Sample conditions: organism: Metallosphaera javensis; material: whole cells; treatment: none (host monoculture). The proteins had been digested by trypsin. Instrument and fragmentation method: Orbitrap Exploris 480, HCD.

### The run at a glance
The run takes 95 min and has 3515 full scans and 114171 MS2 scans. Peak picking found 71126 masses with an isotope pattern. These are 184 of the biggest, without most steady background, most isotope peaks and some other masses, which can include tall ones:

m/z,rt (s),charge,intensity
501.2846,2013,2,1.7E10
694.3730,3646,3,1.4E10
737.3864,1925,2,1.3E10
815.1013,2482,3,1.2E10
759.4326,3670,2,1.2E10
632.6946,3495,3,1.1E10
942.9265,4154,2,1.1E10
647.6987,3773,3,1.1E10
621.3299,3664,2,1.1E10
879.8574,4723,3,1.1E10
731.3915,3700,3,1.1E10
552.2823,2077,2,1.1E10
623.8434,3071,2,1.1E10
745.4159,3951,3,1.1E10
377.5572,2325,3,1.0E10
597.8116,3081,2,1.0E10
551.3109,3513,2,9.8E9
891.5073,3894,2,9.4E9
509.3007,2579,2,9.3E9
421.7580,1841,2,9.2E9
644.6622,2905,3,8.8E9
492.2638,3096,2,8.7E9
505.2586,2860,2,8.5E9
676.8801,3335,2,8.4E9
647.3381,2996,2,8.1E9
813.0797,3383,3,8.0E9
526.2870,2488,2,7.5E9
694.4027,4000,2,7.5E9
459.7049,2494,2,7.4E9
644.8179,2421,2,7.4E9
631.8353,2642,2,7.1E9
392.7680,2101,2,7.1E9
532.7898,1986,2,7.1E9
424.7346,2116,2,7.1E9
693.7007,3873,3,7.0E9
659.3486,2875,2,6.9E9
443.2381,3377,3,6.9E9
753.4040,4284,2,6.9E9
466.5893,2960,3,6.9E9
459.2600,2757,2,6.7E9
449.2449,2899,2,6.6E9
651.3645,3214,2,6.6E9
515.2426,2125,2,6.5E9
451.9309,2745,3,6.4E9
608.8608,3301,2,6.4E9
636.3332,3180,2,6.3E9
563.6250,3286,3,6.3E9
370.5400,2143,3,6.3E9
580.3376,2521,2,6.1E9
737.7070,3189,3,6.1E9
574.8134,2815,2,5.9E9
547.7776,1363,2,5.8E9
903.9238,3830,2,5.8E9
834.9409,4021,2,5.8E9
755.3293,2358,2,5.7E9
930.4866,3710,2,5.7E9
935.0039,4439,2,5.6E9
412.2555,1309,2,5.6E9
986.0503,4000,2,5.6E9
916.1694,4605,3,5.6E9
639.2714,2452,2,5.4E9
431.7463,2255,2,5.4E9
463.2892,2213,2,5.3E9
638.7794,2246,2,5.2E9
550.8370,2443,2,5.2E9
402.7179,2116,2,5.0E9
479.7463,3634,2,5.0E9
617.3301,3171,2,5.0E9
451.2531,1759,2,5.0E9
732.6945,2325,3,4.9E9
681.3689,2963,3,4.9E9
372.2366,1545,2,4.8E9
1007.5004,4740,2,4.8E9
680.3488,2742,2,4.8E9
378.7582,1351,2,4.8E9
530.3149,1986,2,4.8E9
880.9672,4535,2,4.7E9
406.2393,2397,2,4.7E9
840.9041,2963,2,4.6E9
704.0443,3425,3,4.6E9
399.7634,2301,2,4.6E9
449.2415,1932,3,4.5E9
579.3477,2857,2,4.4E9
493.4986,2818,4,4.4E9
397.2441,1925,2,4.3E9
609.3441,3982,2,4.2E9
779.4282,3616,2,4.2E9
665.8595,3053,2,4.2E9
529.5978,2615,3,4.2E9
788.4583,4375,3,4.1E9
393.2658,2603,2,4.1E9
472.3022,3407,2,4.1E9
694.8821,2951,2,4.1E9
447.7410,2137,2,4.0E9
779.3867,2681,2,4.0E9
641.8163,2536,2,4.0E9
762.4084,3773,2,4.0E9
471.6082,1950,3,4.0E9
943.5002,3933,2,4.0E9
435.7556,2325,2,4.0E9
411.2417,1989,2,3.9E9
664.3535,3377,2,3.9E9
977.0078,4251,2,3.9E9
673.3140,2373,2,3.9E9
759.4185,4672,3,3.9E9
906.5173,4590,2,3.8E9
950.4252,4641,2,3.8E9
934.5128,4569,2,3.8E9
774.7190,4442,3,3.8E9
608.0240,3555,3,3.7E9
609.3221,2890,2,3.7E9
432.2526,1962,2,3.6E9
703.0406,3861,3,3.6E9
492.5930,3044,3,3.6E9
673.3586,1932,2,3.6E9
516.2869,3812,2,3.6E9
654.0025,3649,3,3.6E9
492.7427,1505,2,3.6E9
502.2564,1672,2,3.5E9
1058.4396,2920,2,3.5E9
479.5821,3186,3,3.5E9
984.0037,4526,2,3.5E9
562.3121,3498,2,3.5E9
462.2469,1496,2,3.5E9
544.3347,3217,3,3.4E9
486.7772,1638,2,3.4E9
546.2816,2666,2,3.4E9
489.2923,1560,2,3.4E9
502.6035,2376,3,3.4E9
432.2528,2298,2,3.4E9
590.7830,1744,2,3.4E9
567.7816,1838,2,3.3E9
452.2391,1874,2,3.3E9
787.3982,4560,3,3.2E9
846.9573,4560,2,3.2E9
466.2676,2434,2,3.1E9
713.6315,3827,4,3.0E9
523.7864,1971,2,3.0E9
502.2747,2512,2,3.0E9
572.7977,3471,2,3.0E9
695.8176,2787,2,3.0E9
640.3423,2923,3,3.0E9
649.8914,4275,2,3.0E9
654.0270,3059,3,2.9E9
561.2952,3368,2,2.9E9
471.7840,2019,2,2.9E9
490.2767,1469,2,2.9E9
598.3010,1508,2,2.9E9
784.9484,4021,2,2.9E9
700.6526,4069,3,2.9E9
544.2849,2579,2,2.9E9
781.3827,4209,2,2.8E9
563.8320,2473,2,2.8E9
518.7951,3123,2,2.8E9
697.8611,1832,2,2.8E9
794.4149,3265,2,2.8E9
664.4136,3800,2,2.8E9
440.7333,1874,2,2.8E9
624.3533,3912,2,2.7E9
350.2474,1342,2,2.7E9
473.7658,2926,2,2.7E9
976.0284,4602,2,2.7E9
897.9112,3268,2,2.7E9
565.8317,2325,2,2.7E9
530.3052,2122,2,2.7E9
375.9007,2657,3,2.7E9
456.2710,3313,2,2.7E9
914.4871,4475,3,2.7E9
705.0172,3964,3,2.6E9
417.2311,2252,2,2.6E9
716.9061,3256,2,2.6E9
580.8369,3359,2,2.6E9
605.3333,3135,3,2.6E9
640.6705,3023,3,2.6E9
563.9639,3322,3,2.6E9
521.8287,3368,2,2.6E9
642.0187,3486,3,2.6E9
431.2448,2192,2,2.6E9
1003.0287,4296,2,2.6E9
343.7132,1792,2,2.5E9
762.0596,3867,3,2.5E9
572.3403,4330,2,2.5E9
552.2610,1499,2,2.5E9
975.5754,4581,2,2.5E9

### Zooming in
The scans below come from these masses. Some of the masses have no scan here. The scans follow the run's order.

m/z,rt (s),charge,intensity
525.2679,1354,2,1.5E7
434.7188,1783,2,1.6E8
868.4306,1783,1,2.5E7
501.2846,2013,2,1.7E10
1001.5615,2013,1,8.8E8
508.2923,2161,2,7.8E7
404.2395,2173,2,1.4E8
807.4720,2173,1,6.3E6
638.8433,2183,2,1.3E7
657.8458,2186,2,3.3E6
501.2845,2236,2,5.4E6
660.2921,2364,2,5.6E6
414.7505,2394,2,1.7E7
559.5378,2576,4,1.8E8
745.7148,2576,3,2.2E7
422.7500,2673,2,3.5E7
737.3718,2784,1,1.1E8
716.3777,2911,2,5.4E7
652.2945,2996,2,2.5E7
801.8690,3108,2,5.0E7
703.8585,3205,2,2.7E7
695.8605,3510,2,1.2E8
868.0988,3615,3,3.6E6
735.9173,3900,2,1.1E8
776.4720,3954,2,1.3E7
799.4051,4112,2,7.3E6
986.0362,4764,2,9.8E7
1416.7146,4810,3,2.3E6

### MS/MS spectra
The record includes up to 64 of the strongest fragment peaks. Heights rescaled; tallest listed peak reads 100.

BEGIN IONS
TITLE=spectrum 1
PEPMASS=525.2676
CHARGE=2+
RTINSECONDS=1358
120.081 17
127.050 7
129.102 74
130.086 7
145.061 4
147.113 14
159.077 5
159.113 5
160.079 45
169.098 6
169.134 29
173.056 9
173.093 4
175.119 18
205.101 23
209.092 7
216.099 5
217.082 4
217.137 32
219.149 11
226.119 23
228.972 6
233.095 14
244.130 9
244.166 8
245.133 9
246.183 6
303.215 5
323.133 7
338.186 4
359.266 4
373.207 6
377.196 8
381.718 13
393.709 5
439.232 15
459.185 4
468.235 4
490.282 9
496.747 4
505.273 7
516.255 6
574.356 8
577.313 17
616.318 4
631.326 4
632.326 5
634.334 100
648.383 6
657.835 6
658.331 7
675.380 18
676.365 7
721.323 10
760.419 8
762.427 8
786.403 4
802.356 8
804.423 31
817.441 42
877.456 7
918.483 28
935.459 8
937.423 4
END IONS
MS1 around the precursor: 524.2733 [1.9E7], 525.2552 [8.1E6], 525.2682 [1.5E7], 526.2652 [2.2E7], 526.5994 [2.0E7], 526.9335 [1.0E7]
Fragment assignments: 129.10 y1-18, 817.44 y8, 918.48 y9, 205.10 a2, 147.11 y1, 233.10 b2, 574.36 y5, 760.42 y7, 130.09 y1-17, 246.18 y2, 359.27 y3
Peptide call: MTGGESQIVK, confident, 99%

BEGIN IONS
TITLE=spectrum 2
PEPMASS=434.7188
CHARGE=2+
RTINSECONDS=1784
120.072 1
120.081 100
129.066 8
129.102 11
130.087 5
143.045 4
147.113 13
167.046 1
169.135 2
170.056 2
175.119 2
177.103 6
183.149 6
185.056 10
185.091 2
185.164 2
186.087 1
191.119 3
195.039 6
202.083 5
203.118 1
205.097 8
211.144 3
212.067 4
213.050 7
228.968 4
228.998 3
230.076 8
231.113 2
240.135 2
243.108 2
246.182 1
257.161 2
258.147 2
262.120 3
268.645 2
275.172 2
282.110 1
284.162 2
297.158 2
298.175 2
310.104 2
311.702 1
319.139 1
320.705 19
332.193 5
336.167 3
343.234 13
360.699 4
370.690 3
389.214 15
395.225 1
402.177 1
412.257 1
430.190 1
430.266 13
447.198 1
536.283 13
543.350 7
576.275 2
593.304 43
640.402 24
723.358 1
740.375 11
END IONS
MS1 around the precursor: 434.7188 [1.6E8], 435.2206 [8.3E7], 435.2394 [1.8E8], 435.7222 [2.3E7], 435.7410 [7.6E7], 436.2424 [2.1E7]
Fragment assignments: 120.08 imm(F), 593.30 y6, 389.21 y4, 147.11 y1, 536.28 y5, 740.38 y7, 129.10 y1-18, 129.07 b2, 205.10 FG internal, 177.10 FG-28 internal, 332.19 y3, 130.09 y1-17, 370.69 y7^2, 262.12 GFG internal, 576.28 y6-17, 243.11 GGQ internal, 258.15 y2-17, 297.16 y6^2, 275.17 y2, 257.16 y2-18, 268.65 y5^2, 186.09 GQ internal, 319.14 GFGG internal
Peptide call: GAFGFGGQK, confident, 98%

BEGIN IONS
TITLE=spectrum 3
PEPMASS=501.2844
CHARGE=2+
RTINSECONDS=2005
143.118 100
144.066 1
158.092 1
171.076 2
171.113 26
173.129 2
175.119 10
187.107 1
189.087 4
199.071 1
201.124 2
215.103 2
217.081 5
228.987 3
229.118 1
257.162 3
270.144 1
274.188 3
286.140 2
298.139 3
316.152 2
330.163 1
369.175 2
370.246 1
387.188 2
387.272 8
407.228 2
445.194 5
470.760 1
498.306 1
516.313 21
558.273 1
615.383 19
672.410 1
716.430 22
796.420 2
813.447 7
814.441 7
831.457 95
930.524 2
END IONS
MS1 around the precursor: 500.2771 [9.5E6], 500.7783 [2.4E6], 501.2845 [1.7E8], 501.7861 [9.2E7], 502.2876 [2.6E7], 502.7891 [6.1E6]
Fragment assignments: 143.12 a2, 831.46 y7, 171.11 b2, 716.43 y6, 516.31 y4, 615.38 y5, 175.12 y1, 387.27 y3, 813.45 y7-18, 445.19 DTVE internal, 217.08 DT internal, 189.09 DT-28 internal, 298.14 VDT-18 internal, 274.19 y2, 257.16 y2-17, 316.15 VDT internal, 286.14 b3, 407.23 y7-18^2, 201.12 TV internal, 369.18 b4-18, 215.10 VD internal, 930.52 y8, 173.13 TV-28 internal, 387.19 b4, 370.25 y3-17, 229.12 VE internal, 498.31 y4-18, 199.07 DT-18 internal, 158.09 y1-17, 187.11 VD-28 internal, 330.16 TVE internal
Peptide call: AVDTVEIVR, confident, 99%

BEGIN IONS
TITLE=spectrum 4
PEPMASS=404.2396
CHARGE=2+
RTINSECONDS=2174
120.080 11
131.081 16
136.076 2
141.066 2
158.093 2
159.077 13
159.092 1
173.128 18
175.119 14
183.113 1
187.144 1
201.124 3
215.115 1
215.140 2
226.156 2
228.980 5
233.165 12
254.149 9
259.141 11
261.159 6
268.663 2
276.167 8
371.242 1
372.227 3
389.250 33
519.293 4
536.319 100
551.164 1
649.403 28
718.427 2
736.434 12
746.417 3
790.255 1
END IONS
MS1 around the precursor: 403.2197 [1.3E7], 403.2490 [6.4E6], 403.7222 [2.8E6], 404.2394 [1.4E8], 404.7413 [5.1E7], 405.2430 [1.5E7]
Fragment assignments: 536.32 y4, 389.25 y3, 649.40 y5, 173.13 SI-28 internal, 131.08 a2, 175.12 y1, 159.08 b2, 736.43 y6, 233.17 IF-28 internal, 120.08 imm(F), 259.14 y2-17, 254.15 b3-18, 276.17 y2, 261.16 IF internal, 519.29 y4-17, 201.12 SI internal, 372.23 y3-17, 268.66 y4^2, 141.07 b2-18, 215.14 LT internal, 718.43 y6-18, 158.09 y1-17, 371.24 y3-18, 183.11 SI-18 internal, 187.14 LT-28 internal
Peptide call: ASIFLTR, confident, 99%

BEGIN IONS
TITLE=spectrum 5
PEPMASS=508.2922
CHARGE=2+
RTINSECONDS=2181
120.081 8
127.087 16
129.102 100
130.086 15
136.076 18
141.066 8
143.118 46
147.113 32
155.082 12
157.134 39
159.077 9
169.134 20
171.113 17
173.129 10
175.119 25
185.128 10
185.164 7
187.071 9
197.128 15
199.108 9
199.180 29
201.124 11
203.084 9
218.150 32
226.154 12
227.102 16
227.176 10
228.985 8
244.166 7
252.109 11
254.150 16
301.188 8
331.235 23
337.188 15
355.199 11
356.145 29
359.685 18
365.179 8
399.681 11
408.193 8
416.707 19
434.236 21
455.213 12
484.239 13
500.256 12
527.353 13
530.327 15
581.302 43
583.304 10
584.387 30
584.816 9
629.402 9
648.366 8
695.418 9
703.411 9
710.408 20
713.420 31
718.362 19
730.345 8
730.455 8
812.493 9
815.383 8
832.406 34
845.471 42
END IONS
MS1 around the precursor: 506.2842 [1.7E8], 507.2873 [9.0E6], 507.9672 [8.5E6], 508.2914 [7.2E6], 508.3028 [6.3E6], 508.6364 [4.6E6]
Against scan 3, this peptide measures about 14.02 Da heavier. Shared peaks include that scan's b2 and y1. Shifted by that mass: scan 3's y4 to 530.33, y5 to 629.40, y6 to 730.46, y7 to 845.47.
Fragment assignments: 143.12 a2, 845.47 y7, 713.42 y6-17, 175.12 y1, 171.11 b2, 530.33 y4, 629.40 y5, 730.46 y6
Peptide call: AVDTVE[Methyl]IVR, fairly confident, 85% or anything else, doubtful, 15%

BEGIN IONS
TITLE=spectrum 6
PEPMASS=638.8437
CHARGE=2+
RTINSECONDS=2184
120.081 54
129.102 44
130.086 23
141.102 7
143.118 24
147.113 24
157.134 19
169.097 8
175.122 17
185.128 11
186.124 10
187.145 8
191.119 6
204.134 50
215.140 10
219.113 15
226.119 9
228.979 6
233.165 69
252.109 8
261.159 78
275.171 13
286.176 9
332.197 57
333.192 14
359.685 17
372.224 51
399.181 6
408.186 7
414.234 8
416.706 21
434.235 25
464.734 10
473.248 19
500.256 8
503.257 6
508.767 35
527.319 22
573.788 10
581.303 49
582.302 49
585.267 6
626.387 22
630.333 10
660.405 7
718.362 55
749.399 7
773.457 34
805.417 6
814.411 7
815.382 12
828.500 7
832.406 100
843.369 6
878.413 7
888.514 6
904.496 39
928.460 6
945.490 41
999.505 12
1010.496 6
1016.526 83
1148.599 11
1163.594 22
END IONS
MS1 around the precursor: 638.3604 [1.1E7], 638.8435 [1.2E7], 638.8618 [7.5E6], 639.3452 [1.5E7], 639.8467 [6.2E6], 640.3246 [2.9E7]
Fragment assignments: 832.41 y7, 1016.53 y9, 261.16 b2, 233.17 a2, 332.20 b3, 718.36 y6, 120.08 imm(F), 582.30 y10^2, 581.30 y5, 945.49 y8, 508.77 y9^2, 434.24 y4, 1163.59 y10, 416.71 y7^2, 157.13 AI-28 internal, 473.25 y8^2, 359.69 y6^2, 219.11 FA internal, 333.19 y3, 999.51 y9-17, 815.38 y7-17, 185.13 AI internal, 464.73 y8-17^2, 630.33 p-17^2, 573.79 y10-17^2, 252.11 NH internal, 500.26 y9-17^2, 191.12 FA-28 internal, 928.46 y8-17
Peptide call: IFAINHFTGSR[Methyl], tentative, 55% or anything else, tentative, 45%

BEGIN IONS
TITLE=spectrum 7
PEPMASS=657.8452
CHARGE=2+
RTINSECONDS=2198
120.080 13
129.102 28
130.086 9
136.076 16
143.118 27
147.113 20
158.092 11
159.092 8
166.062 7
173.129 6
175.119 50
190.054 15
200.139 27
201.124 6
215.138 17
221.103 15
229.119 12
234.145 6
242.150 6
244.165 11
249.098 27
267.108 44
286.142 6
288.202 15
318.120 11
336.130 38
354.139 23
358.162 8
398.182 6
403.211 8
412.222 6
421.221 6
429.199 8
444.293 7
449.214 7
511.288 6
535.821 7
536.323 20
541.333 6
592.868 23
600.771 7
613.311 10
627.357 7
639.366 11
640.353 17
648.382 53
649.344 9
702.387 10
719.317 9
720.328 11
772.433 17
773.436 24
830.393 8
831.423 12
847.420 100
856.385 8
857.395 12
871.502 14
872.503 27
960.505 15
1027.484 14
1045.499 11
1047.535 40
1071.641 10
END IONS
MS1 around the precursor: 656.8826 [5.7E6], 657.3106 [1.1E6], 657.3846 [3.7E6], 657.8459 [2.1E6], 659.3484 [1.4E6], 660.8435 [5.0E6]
Fragment assignments: 175.12 y1, 288.20 y2, 1027.48 b9, 1045.50 y9, 158.09 y1-17, 702.39 y6, 613.31 b5, 649.34 p-17^2, 421.22 b7^2
Peptide call: RIPMDEVGELR, fairly confident, 90%

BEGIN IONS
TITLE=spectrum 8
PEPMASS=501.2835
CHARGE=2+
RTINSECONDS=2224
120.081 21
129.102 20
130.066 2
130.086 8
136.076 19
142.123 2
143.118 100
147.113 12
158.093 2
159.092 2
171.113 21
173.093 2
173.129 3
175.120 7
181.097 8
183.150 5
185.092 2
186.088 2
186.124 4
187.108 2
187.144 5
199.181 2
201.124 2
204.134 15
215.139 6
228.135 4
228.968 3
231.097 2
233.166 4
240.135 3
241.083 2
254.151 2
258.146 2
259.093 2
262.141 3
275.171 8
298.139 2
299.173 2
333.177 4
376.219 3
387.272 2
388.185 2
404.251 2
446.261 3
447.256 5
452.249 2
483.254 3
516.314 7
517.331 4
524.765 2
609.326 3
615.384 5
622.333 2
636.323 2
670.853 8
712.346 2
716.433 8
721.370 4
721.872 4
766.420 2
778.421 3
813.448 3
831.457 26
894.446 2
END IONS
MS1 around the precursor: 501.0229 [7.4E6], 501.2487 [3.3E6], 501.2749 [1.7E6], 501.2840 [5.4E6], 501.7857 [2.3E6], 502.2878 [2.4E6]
Same precursor as scan 3, but 4 min later. The peaks in common include that scan's b2, y1, y3, y4, y5, y6 and y7.
Fragment assignments: 143.12 a2, 831.46 y7, 171.11 b2, 716.43 y6, 175.12 y1, 516.31 y4, 615.38 y5, 173.13 TV-28 internal, 813.45 y7-18, 258.15 a3, 201.12 TV internal, 158.09 y1-17, 387.27 y3
Peptide call: AVDTVEIVR, confident, 99%

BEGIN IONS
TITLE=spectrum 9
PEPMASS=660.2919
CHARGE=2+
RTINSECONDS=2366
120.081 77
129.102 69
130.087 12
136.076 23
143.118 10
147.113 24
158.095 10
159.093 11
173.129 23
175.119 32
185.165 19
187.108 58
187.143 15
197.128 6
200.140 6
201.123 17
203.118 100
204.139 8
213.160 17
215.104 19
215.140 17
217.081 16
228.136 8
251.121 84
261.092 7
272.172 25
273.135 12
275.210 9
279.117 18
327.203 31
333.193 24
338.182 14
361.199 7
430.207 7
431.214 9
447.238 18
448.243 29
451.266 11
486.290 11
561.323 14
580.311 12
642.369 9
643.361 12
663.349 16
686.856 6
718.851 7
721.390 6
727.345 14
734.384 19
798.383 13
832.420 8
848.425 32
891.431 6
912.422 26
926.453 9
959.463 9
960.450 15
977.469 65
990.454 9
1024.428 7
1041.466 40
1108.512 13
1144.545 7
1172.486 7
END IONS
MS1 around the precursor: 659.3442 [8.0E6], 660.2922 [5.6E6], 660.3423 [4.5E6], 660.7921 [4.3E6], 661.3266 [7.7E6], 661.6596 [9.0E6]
Fragment assignments: 251.12 a2, 120.08 imm(F), 977.47 y8-64, 1041.47 y8, 848.43 y7-64, 175.12 y1, 912.42 y7, 136.08 imm(Y), 734.38 y6-64, 279.12 b2, 663.35 y5-64, 727.35 y5, 338.18 y2, 798.38 y6, 1108.51 y9-64, 580.31 y4, 451.27 y3, 158.10 y1-17
Peptide call: FMENAM[Oxidation]EIYR, confident, 99%

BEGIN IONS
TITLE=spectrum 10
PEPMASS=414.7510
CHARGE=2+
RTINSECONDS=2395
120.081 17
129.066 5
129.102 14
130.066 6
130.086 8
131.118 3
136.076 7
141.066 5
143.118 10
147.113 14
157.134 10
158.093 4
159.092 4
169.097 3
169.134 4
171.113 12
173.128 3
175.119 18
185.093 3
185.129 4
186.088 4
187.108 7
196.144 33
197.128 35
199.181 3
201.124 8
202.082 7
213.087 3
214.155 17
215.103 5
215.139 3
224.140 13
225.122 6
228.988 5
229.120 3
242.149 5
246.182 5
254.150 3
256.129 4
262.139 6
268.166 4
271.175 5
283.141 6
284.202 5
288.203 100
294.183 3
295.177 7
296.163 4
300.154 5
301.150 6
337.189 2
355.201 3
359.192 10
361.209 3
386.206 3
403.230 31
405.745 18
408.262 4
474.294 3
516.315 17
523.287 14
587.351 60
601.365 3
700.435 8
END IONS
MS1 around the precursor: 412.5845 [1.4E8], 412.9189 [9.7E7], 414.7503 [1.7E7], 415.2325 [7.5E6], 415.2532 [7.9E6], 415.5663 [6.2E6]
Fragment assignments: 288.20 y2, 587.35 y5, 403.23 y3, 405.75 p-18^2, 175.12 y1, 516.32 y4, 214.16 a2, 523.29 b5-18, 224.14 b2-18, 157.13 LA-28 internal, 700.44 y6, 201.12 LD-28 internal, 295.18 b3-18, 225.12 b2-17, 242.15 b2, 271.18 y2-17, 300.15 ALD internal, 158.09 y1-17, 185.13 LA internal, 408.26 b4-18, 296.16 b3-17, 386.21 y3-17, 229.12 LD internal
Peptide call: QLALDLR, confident, 99%

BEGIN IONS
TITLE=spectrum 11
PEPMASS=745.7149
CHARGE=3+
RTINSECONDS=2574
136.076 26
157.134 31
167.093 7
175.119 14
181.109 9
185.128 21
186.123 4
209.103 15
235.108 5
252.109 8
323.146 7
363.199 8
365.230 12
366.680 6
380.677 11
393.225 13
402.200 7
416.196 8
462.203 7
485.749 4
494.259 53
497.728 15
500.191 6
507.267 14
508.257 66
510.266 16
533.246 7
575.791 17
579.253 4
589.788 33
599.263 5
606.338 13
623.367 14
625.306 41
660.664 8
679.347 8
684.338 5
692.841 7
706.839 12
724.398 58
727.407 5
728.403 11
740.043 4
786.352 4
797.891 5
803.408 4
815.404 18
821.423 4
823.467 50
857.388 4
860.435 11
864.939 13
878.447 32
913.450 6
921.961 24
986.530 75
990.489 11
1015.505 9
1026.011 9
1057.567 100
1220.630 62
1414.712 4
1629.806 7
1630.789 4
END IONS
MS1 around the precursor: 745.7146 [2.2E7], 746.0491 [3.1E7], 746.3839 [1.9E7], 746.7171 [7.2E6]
Fragment assignments: 1057.57 y9, 986.53 y8, 508.26 b11^2, 1220.63 y10, 724.40 y6, 823.47 y7, 625.31 b13^2, 589.79 b12^2, 878.45 b10, 157.13 a2, 136.08 imm(Y), 921.96 y17^2, 185.13 b2, 815.40 y15^2, 510.27 y4, 209.10 AH internal, 175.12 y1, 507.27 b5, 606.34 b6, 393.23 b4, 864.94 y16^2, 706.84 b14^2, 365.23 a4, 860.44 b10-18, 990.49 y18^2, 1015.51 b11, 1026.01 y19^2, 181.11 AH-28 internal, 679.35 y11^2, 252.11 HN internal, 660.66 y18^3, 363.20 y3, 323.15 AHN internal, 1629.81 y15, 913.45 y17-17^2, 797.89 b16-18^2, 684.34 y19^3, 235.11 YA internal, 821.42 b9, 1414.71 y12, 803.41 b9-18, 740.04 p-17^3
Peptide call: ALAHNVGGTGHYAYVTLFSTR, confident, 99%

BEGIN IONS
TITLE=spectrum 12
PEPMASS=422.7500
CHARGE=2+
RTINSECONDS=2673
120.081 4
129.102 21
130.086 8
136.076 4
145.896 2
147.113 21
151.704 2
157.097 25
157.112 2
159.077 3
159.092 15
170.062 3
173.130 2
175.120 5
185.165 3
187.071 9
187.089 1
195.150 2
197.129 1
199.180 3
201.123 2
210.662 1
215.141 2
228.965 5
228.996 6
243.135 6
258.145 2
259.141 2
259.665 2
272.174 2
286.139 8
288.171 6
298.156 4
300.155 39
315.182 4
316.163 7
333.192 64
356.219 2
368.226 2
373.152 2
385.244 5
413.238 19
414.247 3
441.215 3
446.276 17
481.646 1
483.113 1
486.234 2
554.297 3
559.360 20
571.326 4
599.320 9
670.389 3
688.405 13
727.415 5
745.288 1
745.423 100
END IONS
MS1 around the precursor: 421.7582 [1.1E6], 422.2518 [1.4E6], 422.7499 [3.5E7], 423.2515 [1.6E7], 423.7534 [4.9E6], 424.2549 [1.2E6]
Fragment assignments: 745.42 y6, 333.19 y2, 300.16 GEL internal, 157.10 b2, 129.10 a2, 147.11 y1, 559.36 y4, 413.24 GELL internal, 446.28 y3, 159.09 imm(W), 688.41 y5, 187.07 GE internal, 286.14 b3, 130.09 y1-17, 316.16 y2-17, 243.14 EL internal, 727.42 y6-18, 315.18 y2-18, 670.39 y5-18, 159.08 GE-28 internal, 356.22 ELL internal, 215.14 EL-28 internal, 258.15 a3
Peptide call: VGELLWK, confident, 98%

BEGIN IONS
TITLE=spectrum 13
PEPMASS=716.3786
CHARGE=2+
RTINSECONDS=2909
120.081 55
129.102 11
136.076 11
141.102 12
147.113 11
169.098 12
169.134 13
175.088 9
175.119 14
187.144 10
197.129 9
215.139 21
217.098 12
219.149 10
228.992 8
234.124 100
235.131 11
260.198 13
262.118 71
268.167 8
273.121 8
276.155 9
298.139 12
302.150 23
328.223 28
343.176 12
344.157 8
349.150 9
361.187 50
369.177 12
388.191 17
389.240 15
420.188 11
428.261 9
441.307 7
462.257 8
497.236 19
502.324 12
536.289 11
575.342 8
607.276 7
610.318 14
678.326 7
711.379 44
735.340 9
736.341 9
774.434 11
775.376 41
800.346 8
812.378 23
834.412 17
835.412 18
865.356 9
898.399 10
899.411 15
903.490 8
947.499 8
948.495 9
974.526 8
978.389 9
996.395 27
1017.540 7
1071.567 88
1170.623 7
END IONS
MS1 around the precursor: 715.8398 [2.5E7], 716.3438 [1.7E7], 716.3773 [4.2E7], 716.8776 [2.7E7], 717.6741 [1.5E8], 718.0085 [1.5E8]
Fragment assignments: 234.12 a2, 1071.57 y10, 262.12 b2, 120.08 imm(F), 361.19 b3, 497.24 PAEAQ internal, 610.32 PAEAQI internal, 260.20 y2, 169.13 VP-28 internal, 169.10 PA internal, 141.10 PA-28 internal, 298.14 PAE internal, 343.18 b3-18, 369.18 PAEA internal, 147.11 y1, 129.10 y1-18, 536.29 y10^2, 774.43 y7, 197.13 VP internal, 462.26 y4, 903.49 y8, 974.53 y9, 268.17 VPA internal, 575.34 y5, 344.16 b3-17, 1170.62 y11
Peptide call: NFVPAEAQISDIK, confident, 99%

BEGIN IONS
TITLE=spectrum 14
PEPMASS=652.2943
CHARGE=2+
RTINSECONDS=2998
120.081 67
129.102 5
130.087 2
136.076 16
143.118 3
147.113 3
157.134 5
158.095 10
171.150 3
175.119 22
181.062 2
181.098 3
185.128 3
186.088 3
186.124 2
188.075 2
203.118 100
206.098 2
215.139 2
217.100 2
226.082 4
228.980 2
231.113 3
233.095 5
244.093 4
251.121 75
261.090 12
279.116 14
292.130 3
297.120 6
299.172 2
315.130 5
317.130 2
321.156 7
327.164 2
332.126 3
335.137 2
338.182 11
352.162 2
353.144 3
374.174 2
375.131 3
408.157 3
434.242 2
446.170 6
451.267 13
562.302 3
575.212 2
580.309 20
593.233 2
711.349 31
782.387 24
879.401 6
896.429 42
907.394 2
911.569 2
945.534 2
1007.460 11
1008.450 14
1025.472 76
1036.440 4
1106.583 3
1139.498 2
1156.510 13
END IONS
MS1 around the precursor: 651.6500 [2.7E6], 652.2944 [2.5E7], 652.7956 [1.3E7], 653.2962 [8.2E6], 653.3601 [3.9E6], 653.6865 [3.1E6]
Relative to scan 9, the neutral mass is about 16.00 Da lighter. Shared peaks include that scan's b2, y1, y2, y3 and y4. Shifted by that mass: that scan's y5 to 711.35, y6 to 782.39, y7 to 896.43, y8 to 1025.47.
Fragment assignments: 1025.47 y8, 251.12 a2, 120.08 imm(F), 896.43 y7, 711.35 y5, 782.39 y6, 175.12 y1, 580.31 y4, 136.08 imm(Y), 279.12 b2, 1008.45 y8-17, 1156.51 y9, 451.27 y3, 261.09 ME internal, 338.18 y2, 1007.46 y8-18, 321.16 y2-17, 446.17 MENA internal, 879.40 y7-17, 297.12 ENA-18 internal, 233.10 ME-28 internal, 315.13 ENA internal, 244.09 EN internal, 226.08 EN-18 internal, 408.16 b3, 375.13 MEN internal, 332.13 AME internal, 186.09 NA internal, 562.30 y4-18, 434.24 y3-17, 593.23 b5, 317.13 NAM internal, 374.17 MEI internal
Peptide call: FMENAMEIYR, confident, 99%

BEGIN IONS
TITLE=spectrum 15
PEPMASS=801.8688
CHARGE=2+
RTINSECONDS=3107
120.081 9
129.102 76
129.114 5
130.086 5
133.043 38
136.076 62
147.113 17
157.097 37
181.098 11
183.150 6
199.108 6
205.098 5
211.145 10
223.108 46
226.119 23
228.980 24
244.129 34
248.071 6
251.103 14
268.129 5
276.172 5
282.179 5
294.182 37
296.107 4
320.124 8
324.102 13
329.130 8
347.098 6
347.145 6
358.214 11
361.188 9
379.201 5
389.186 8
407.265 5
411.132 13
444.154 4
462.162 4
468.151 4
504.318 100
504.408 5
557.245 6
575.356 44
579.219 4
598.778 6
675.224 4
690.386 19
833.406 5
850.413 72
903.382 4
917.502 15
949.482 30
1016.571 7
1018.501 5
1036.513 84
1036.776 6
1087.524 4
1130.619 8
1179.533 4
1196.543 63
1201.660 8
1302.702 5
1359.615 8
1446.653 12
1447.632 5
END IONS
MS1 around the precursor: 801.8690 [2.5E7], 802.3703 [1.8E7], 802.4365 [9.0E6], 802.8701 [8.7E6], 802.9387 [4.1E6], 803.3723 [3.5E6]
Fragment assignments: 504.32 y4, 1036.51 y9, 129.10 a2, 850.41 y7, 1196.54 y10, 136.08 imm(Y), 223.11 SY-28 internal, 575.36 y5, 133.04 imm(C(cam)), 294.18 y2, 157.10 b2, 244.13 b3, 949.48 y8, 226.12 b3-18, 690.39 y6, 147.11 y1, 251.10 SY internal, 411.13 SYC[Carbamidomethyl] internal, 324.10 YC[Carbamidomethyl] internal, 1446.65 y12, 358.21 PLF internal, 211.15 PL internal, 120.08 imm(F), 1359.62 y11, 389.19 b4-18, 183.15 PL-28 internal, 248.07 C[Carbamidomethyl]S internal, 598.78 y10^2, 1018.50 y9-18, 276.17 y2-18, 130.09 y1-17, 282.18 APL internal, 407.27 y3, 444.15 C[Carbamidomethyl]DAP internal, 462.16 SVC[Carbamidomethyl]D internal, 296.11 YC[Carbamidomethyl]-28 internal
Peptide call: GVSYC[Carbamidomethyl]SVC[Carbamidomethyl]DAPLFK, confident, 99%

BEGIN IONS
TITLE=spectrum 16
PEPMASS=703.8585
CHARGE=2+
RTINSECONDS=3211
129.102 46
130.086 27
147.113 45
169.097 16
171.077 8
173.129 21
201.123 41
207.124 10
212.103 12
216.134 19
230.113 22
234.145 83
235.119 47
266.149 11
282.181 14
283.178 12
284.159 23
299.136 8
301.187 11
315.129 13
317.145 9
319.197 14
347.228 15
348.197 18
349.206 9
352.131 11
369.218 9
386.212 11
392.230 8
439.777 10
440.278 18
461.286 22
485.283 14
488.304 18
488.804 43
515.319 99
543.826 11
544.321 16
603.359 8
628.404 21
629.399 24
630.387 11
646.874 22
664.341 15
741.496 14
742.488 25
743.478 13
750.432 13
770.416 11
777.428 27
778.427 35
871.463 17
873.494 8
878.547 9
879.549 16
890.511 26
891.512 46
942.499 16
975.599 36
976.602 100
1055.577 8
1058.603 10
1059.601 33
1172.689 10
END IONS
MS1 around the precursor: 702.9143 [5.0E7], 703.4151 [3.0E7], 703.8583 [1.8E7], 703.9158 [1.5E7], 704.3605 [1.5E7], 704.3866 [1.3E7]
Fragment assignments: 348.20 y6-18^2, 871.46 y8, 942.50 y9, 485.28 y4, 770.42 y7, 386.21 y3, 352.13 b3, 1055.58 y10
Peptide call: GFM[Oxidation]LATGIDVPNR, fairly confident, 90%

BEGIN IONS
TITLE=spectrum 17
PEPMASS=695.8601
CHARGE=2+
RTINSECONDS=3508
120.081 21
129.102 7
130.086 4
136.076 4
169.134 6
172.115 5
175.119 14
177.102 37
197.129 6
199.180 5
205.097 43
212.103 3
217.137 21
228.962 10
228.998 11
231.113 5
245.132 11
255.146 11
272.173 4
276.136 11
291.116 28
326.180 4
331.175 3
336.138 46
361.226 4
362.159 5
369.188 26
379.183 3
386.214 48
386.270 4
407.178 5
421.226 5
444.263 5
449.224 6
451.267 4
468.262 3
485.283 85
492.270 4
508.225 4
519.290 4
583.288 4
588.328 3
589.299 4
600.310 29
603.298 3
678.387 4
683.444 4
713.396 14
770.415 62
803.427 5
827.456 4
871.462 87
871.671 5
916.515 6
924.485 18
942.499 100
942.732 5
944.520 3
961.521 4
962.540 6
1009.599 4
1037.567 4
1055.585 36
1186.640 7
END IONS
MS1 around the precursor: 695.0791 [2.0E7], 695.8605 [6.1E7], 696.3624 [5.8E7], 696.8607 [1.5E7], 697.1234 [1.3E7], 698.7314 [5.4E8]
Against scan 16, the neutral mass is about 16.00 Da lighter. The peaks in common include that scan's y3, y4, y7, y8, y9 and y10. Shifted by that mass: scan 16's b3 to 336.14.
Fragment assignments: 942.50 y9, 871.46 y8, 485.28 y4, 770.42 y7, 386.21 y3, 336.14 b3, 205.10 b2, 177.10 a2, 1055.59 y10, 600.31 y5, 369.19 y3-17, 120.08 imm(F), 217.14 ML-28 internal, 924.49 y9-18, 713.40 y6, 175.12 y1, 245.13 ML internal, 169.13 VP-28 internal, 449.22 b4, 197.13 VP internal, 421.23 a4, 519.29 y10-18^2, 1037.57 y10-18, 583.29 y5-17, 603.30 b6-18, 212.10 PN internal
Peptide call: GFMLATGIDVPNR, confident, 99%

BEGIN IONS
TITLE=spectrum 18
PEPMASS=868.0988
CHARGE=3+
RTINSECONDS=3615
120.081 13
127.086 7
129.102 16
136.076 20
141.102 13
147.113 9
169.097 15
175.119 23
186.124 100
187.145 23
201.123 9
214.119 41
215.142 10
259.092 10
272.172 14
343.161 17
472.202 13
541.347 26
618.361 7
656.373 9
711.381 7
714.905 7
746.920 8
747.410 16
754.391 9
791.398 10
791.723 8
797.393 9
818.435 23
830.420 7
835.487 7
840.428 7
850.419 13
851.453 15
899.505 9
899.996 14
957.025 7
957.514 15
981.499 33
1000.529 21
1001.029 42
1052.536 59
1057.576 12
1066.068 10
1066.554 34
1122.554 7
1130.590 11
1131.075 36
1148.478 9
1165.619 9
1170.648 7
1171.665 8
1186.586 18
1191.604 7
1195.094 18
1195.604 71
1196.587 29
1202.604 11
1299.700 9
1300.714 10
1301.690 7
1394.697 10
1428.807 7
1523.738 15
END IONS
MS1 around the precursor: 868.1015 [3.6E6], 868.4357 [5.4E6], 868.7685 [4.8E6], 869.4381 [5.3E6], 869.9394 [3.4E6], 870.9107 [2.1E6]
Fragment assignments: -
Peptide call: unknown

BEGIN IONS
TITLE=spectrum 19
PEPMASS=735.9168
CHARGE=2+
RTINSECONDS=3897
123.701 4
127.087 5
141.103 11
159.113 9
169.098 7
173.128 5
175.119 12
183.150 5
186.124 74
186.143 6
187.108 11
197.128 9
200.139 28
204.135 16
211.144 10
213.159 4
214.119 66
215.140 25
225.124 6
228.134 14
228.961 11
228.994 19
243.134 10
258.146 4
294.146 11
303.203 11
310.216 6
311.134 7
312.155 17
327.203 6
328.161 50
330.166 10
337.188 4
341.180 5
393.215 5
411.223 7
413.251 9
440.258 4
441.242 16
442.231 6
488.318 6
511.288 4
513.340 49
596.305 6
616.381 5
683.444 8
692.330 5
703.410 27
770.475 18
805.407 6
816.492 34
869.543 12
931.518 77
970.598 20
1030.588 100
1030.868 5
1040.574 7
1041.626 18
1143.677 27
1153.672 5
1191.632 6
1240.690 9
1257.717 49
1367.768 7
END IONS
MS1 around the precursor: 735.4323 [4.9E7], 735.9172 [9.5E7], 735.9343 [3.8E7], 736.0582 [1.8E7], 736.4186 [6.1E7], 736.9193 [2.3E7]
Fragment assignments: 1030.59 y9, 931.52 y8, 186.12 a2, 214.12 b2, 328.16 b3, 1257.72 y11, 816.49 y7, 200.14 NI-28 internal, 703.41 y6, 1143.68 y10, 441.24 b4, 228.13 NI internal, 175.12 y1, 1240.69 y11-17, 413.25 a4, 311.13 b3-17, 488.32 y4, 327.20 VNI internal, 442.23 NIVD internal, 616.38 y5, 213.16 IV internal
Peptide call: NVNIVDISQTVLR, confident, 99%

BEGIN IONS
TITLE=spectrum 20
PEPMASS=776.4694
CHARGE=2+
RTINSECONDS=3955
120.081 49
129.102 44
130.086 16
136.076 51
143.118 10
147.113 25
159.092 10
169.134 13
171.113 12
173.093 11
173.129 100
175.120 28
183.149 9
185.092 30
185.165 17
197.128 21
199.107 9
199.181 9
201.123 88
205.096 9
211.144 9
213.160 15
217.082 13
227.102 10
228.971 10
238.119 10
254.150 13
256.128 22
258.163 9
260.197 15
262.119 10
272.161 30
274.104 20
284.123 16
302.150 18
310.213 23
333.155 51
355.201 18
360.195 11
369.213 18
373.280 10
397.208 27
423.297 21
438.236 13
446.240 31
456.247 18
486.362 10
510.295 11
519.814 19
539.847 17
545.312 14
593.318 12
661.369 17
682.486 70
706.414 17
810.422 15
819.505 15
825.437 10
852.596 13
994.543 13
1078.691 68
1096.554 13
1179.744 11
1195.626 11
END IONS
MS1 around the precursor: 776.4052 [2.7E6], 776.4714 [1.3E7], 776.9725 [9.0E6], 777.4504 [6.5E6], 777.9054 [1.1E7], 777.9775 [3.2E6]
Fragment assignments: 173.13 a2, 201.12 b2, 682.49 y6, 1078.69 y10, 129.10 y1-18, 272.16 b3, 397.21 PEGI internal, 147.11 y1, 310.21 IPV internal, 423.30 IPVI internal, 456.25 b5-18, 355.20 b4-18, 539.85 y10^2, 284.12 PEG internal, 130.09 y1-17, 260.20 y2, 852.60 y8, 254.15 b3-18, 1179.74 y11, 486.36 y4, 373.28 y3
Peptide call: TVATTPEGIPVIILK, confident, 99%

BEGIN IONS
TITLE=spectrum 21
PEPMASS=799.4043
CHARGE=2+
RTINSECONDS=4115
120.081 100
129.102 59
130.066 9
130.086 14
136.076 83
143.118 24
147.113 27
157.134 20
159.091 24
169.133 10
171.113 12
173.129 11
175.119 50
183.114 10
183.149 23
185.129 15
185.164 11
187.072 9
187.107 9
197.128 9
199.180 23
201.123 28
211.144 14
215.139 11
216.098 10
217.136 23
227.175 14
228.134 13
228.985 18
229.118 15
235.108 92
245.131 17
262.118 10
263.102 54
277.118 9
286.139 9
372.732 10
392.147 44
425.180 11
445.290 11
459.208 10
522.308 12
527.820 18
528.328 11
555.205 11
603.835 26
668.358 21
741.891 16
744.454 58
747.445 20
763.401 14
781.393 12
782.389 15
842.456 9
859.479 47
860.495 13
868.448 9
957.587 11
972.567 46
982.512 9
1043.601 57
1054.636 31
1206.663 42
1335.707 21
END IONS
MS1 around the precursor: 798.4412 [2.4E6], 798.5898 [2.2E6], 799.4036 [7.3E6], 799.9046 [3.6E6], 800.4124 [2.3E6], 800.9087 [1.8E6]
Fragment assignments: 120.08 imm(F), 235.11 a2, 136.08 imm(Y), 744.45 y5, 1043.60 y8, 263.10 b2, 175.12 y1, 859.48 y6, 972.57 y7, 392.15 b3, 1206.66 y9, 201.12 LD-28 internal, 603.84 y9^2, 159.09 imm(W), 668.36 y10^2, 1335.71 y10, 157.13 AL-28 internal, 741.89 y11^2, 185.13 AL internal, 229.12 LD internal, 522.31 y8^2, 445.29 y3, 555.21 b4, 842.46 y6-17, 277.12 FE internal
Peptide call: DFEYALDWLQK[Methyl]R, fairly confident, 90%

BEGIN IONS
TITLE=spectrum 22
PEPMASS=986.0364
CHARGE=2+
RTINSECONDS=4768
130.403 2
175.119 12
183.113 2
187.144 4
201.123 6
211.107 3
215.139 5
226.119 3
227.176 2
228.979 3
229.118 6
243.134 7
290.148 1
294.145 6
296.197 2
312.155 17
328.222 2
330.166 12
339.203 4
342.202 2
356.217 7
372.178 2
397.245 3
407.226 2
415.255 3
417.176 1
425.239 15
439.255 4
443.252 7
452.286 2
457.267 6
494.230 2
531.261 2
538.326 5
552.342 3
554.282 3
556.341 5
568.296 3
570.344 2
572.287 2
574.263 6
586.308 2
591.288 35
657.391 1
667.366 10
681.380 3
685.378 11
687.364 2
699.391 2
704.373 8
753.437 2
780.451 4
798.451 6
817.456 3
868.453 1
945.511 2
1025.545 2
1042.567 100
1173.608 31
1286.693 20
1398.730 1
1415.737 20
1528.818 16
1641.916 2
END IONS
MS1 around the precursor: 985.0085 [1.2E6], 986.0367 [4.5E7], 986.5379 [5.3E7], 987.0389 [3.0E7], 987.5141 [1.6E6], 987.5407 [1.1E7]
Fragment assignments: 1042.57 y9, 591.29 y5, 1173.61 y10, 1415.74 y12, 1286.69 y11, 312.16 b3-18, 1528.82 y13, 425.24 b4-18, 330.17 b3, 175.12 y1, 685.38 b6, 667.37 b6-18, 704.37 y6, 443.25 b4, 243.13 LE internal, 356.22 ILE internal, 457.27 TILE internal, 574.26 y5-17, 201.12 a2, 229.12 b2, 215.14 TI internal, 538.33 b5-18, 780.45 b7-18, 339.20 PQL internal, 187.14 TI-28 internal, 817.46 y7, 211.11 b2-18, 226.12 PQ internal, 415.26 a4, 1025.55 y9-17, 452.29 PQLL internal, 1641.92 y14, 328.22 TIL internal, 227.18 IL internal, 945.51 y8, 290.15 y2, 417.18 PGFD internal
Peptide call: EVTILELMPQLLPGFDR, confident, 99%

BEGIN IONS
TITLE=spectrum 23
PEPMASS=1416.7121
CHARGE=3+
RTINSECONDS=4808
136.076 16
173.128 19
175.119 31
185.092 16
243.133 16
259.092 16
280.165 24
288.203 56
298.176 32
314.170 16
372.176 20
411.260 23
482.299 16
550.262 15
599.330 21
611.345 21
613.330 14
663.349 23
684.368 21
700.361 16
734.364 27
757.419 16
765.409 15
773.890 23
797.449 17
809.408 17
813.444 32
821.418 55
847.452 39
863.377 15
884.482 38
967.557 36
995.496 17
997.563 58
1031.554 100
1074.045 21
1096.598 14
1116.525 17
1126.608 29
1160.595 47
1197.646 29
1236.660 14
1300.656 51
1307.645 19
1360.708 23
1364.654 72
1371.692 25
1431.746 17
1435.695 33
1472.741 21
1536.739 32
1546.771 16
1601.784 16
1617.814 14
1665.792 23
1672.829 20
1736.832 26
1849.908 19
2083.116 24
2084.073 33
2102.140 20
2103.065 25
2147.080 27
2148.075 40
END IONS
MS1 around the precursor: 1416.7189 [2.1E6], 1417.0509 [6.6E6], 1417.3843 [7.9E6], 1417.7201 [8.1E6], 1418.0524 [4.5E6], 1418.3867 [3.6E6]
Fragment assignments: 997.56 b10, 288.20 y2, 884.48 b9, 298.18 IPS internal, 813.44 b8, 175.12 y1, 1197.65 b12, 1126.61 b11, 280.17 IPS-18 internal, 1360.71 b13, 411.26 IPSI internal, 773.89 b15^2, 599.33 b12^2, 372.18 LEE internal, 1672.83 y31-18^2, 173.13 a2, 809.41 b16^2, 1431.75 b14, 700.36 b7, 1546.77 b15, 314.17 AIE internal, 136.08 imm(Y), 482.30 PSILA internal, 1617.81 b16
Peptide call: TVGGKEQLAIEAYADALEEIPSILAETAGMEPISTLMDLR as its M+2 isotope, fairly confident, 90%

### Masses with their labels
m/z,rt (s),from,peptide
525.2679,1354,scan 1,MTGGESQIVK
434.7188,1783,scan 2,GAFGFGGQK
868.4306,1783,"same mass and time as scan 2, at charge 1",GAFGFGGQK
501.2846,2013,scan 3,AVDTVEIVR
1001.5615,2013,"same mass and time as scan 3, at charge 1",AVDTVEIVR
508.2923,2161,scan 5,AVDTVE[Methyl]IVR
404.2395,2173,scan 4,ASIFLTR
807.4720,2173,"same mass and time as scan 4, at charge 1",ASIFLTR
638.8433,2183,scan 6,IFAINHFTGSR[Methyl] (uncertain)
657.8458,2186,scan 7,RIPMDEVGELR
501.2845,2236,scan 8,AVDTVEIVR
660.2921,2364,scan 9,FMENAM[Oxidation]EIYR
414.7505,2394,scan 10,QLALDLR
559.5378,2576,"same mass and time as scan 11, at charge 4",ALAHNVGGTGHYAYVTLFSTR
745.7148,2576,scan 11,ALAHNVGGTGHYAYVTLFSTR
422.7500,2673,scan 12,VGELLWK
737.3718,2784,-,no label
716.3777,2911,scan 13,NFVPAEAQISDIK
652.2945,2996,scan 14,FMENAMEIYR
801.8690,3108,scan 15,GVSYC[Carbamidomethyl]SVC[Carbamidomethyl]DAPLFK
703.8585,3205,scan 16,GFM[Oxidation]LATGIDVPNR
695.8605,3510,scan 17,GFMLATGIDVPNR
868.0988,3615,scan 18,no label
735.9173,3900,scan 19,NVNIVDISQTVLR
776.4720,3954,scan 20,TVATTPEGIPVIILK
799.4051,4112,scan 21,DFEYALDWLQK[Methyl]R
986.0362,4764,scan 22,EVTILELMPQLLPGFDR
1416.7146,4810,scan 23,TVGGKEQLAIEAYADALEEIPSILAETAGMEPISTLMDLR as its M+2 isotope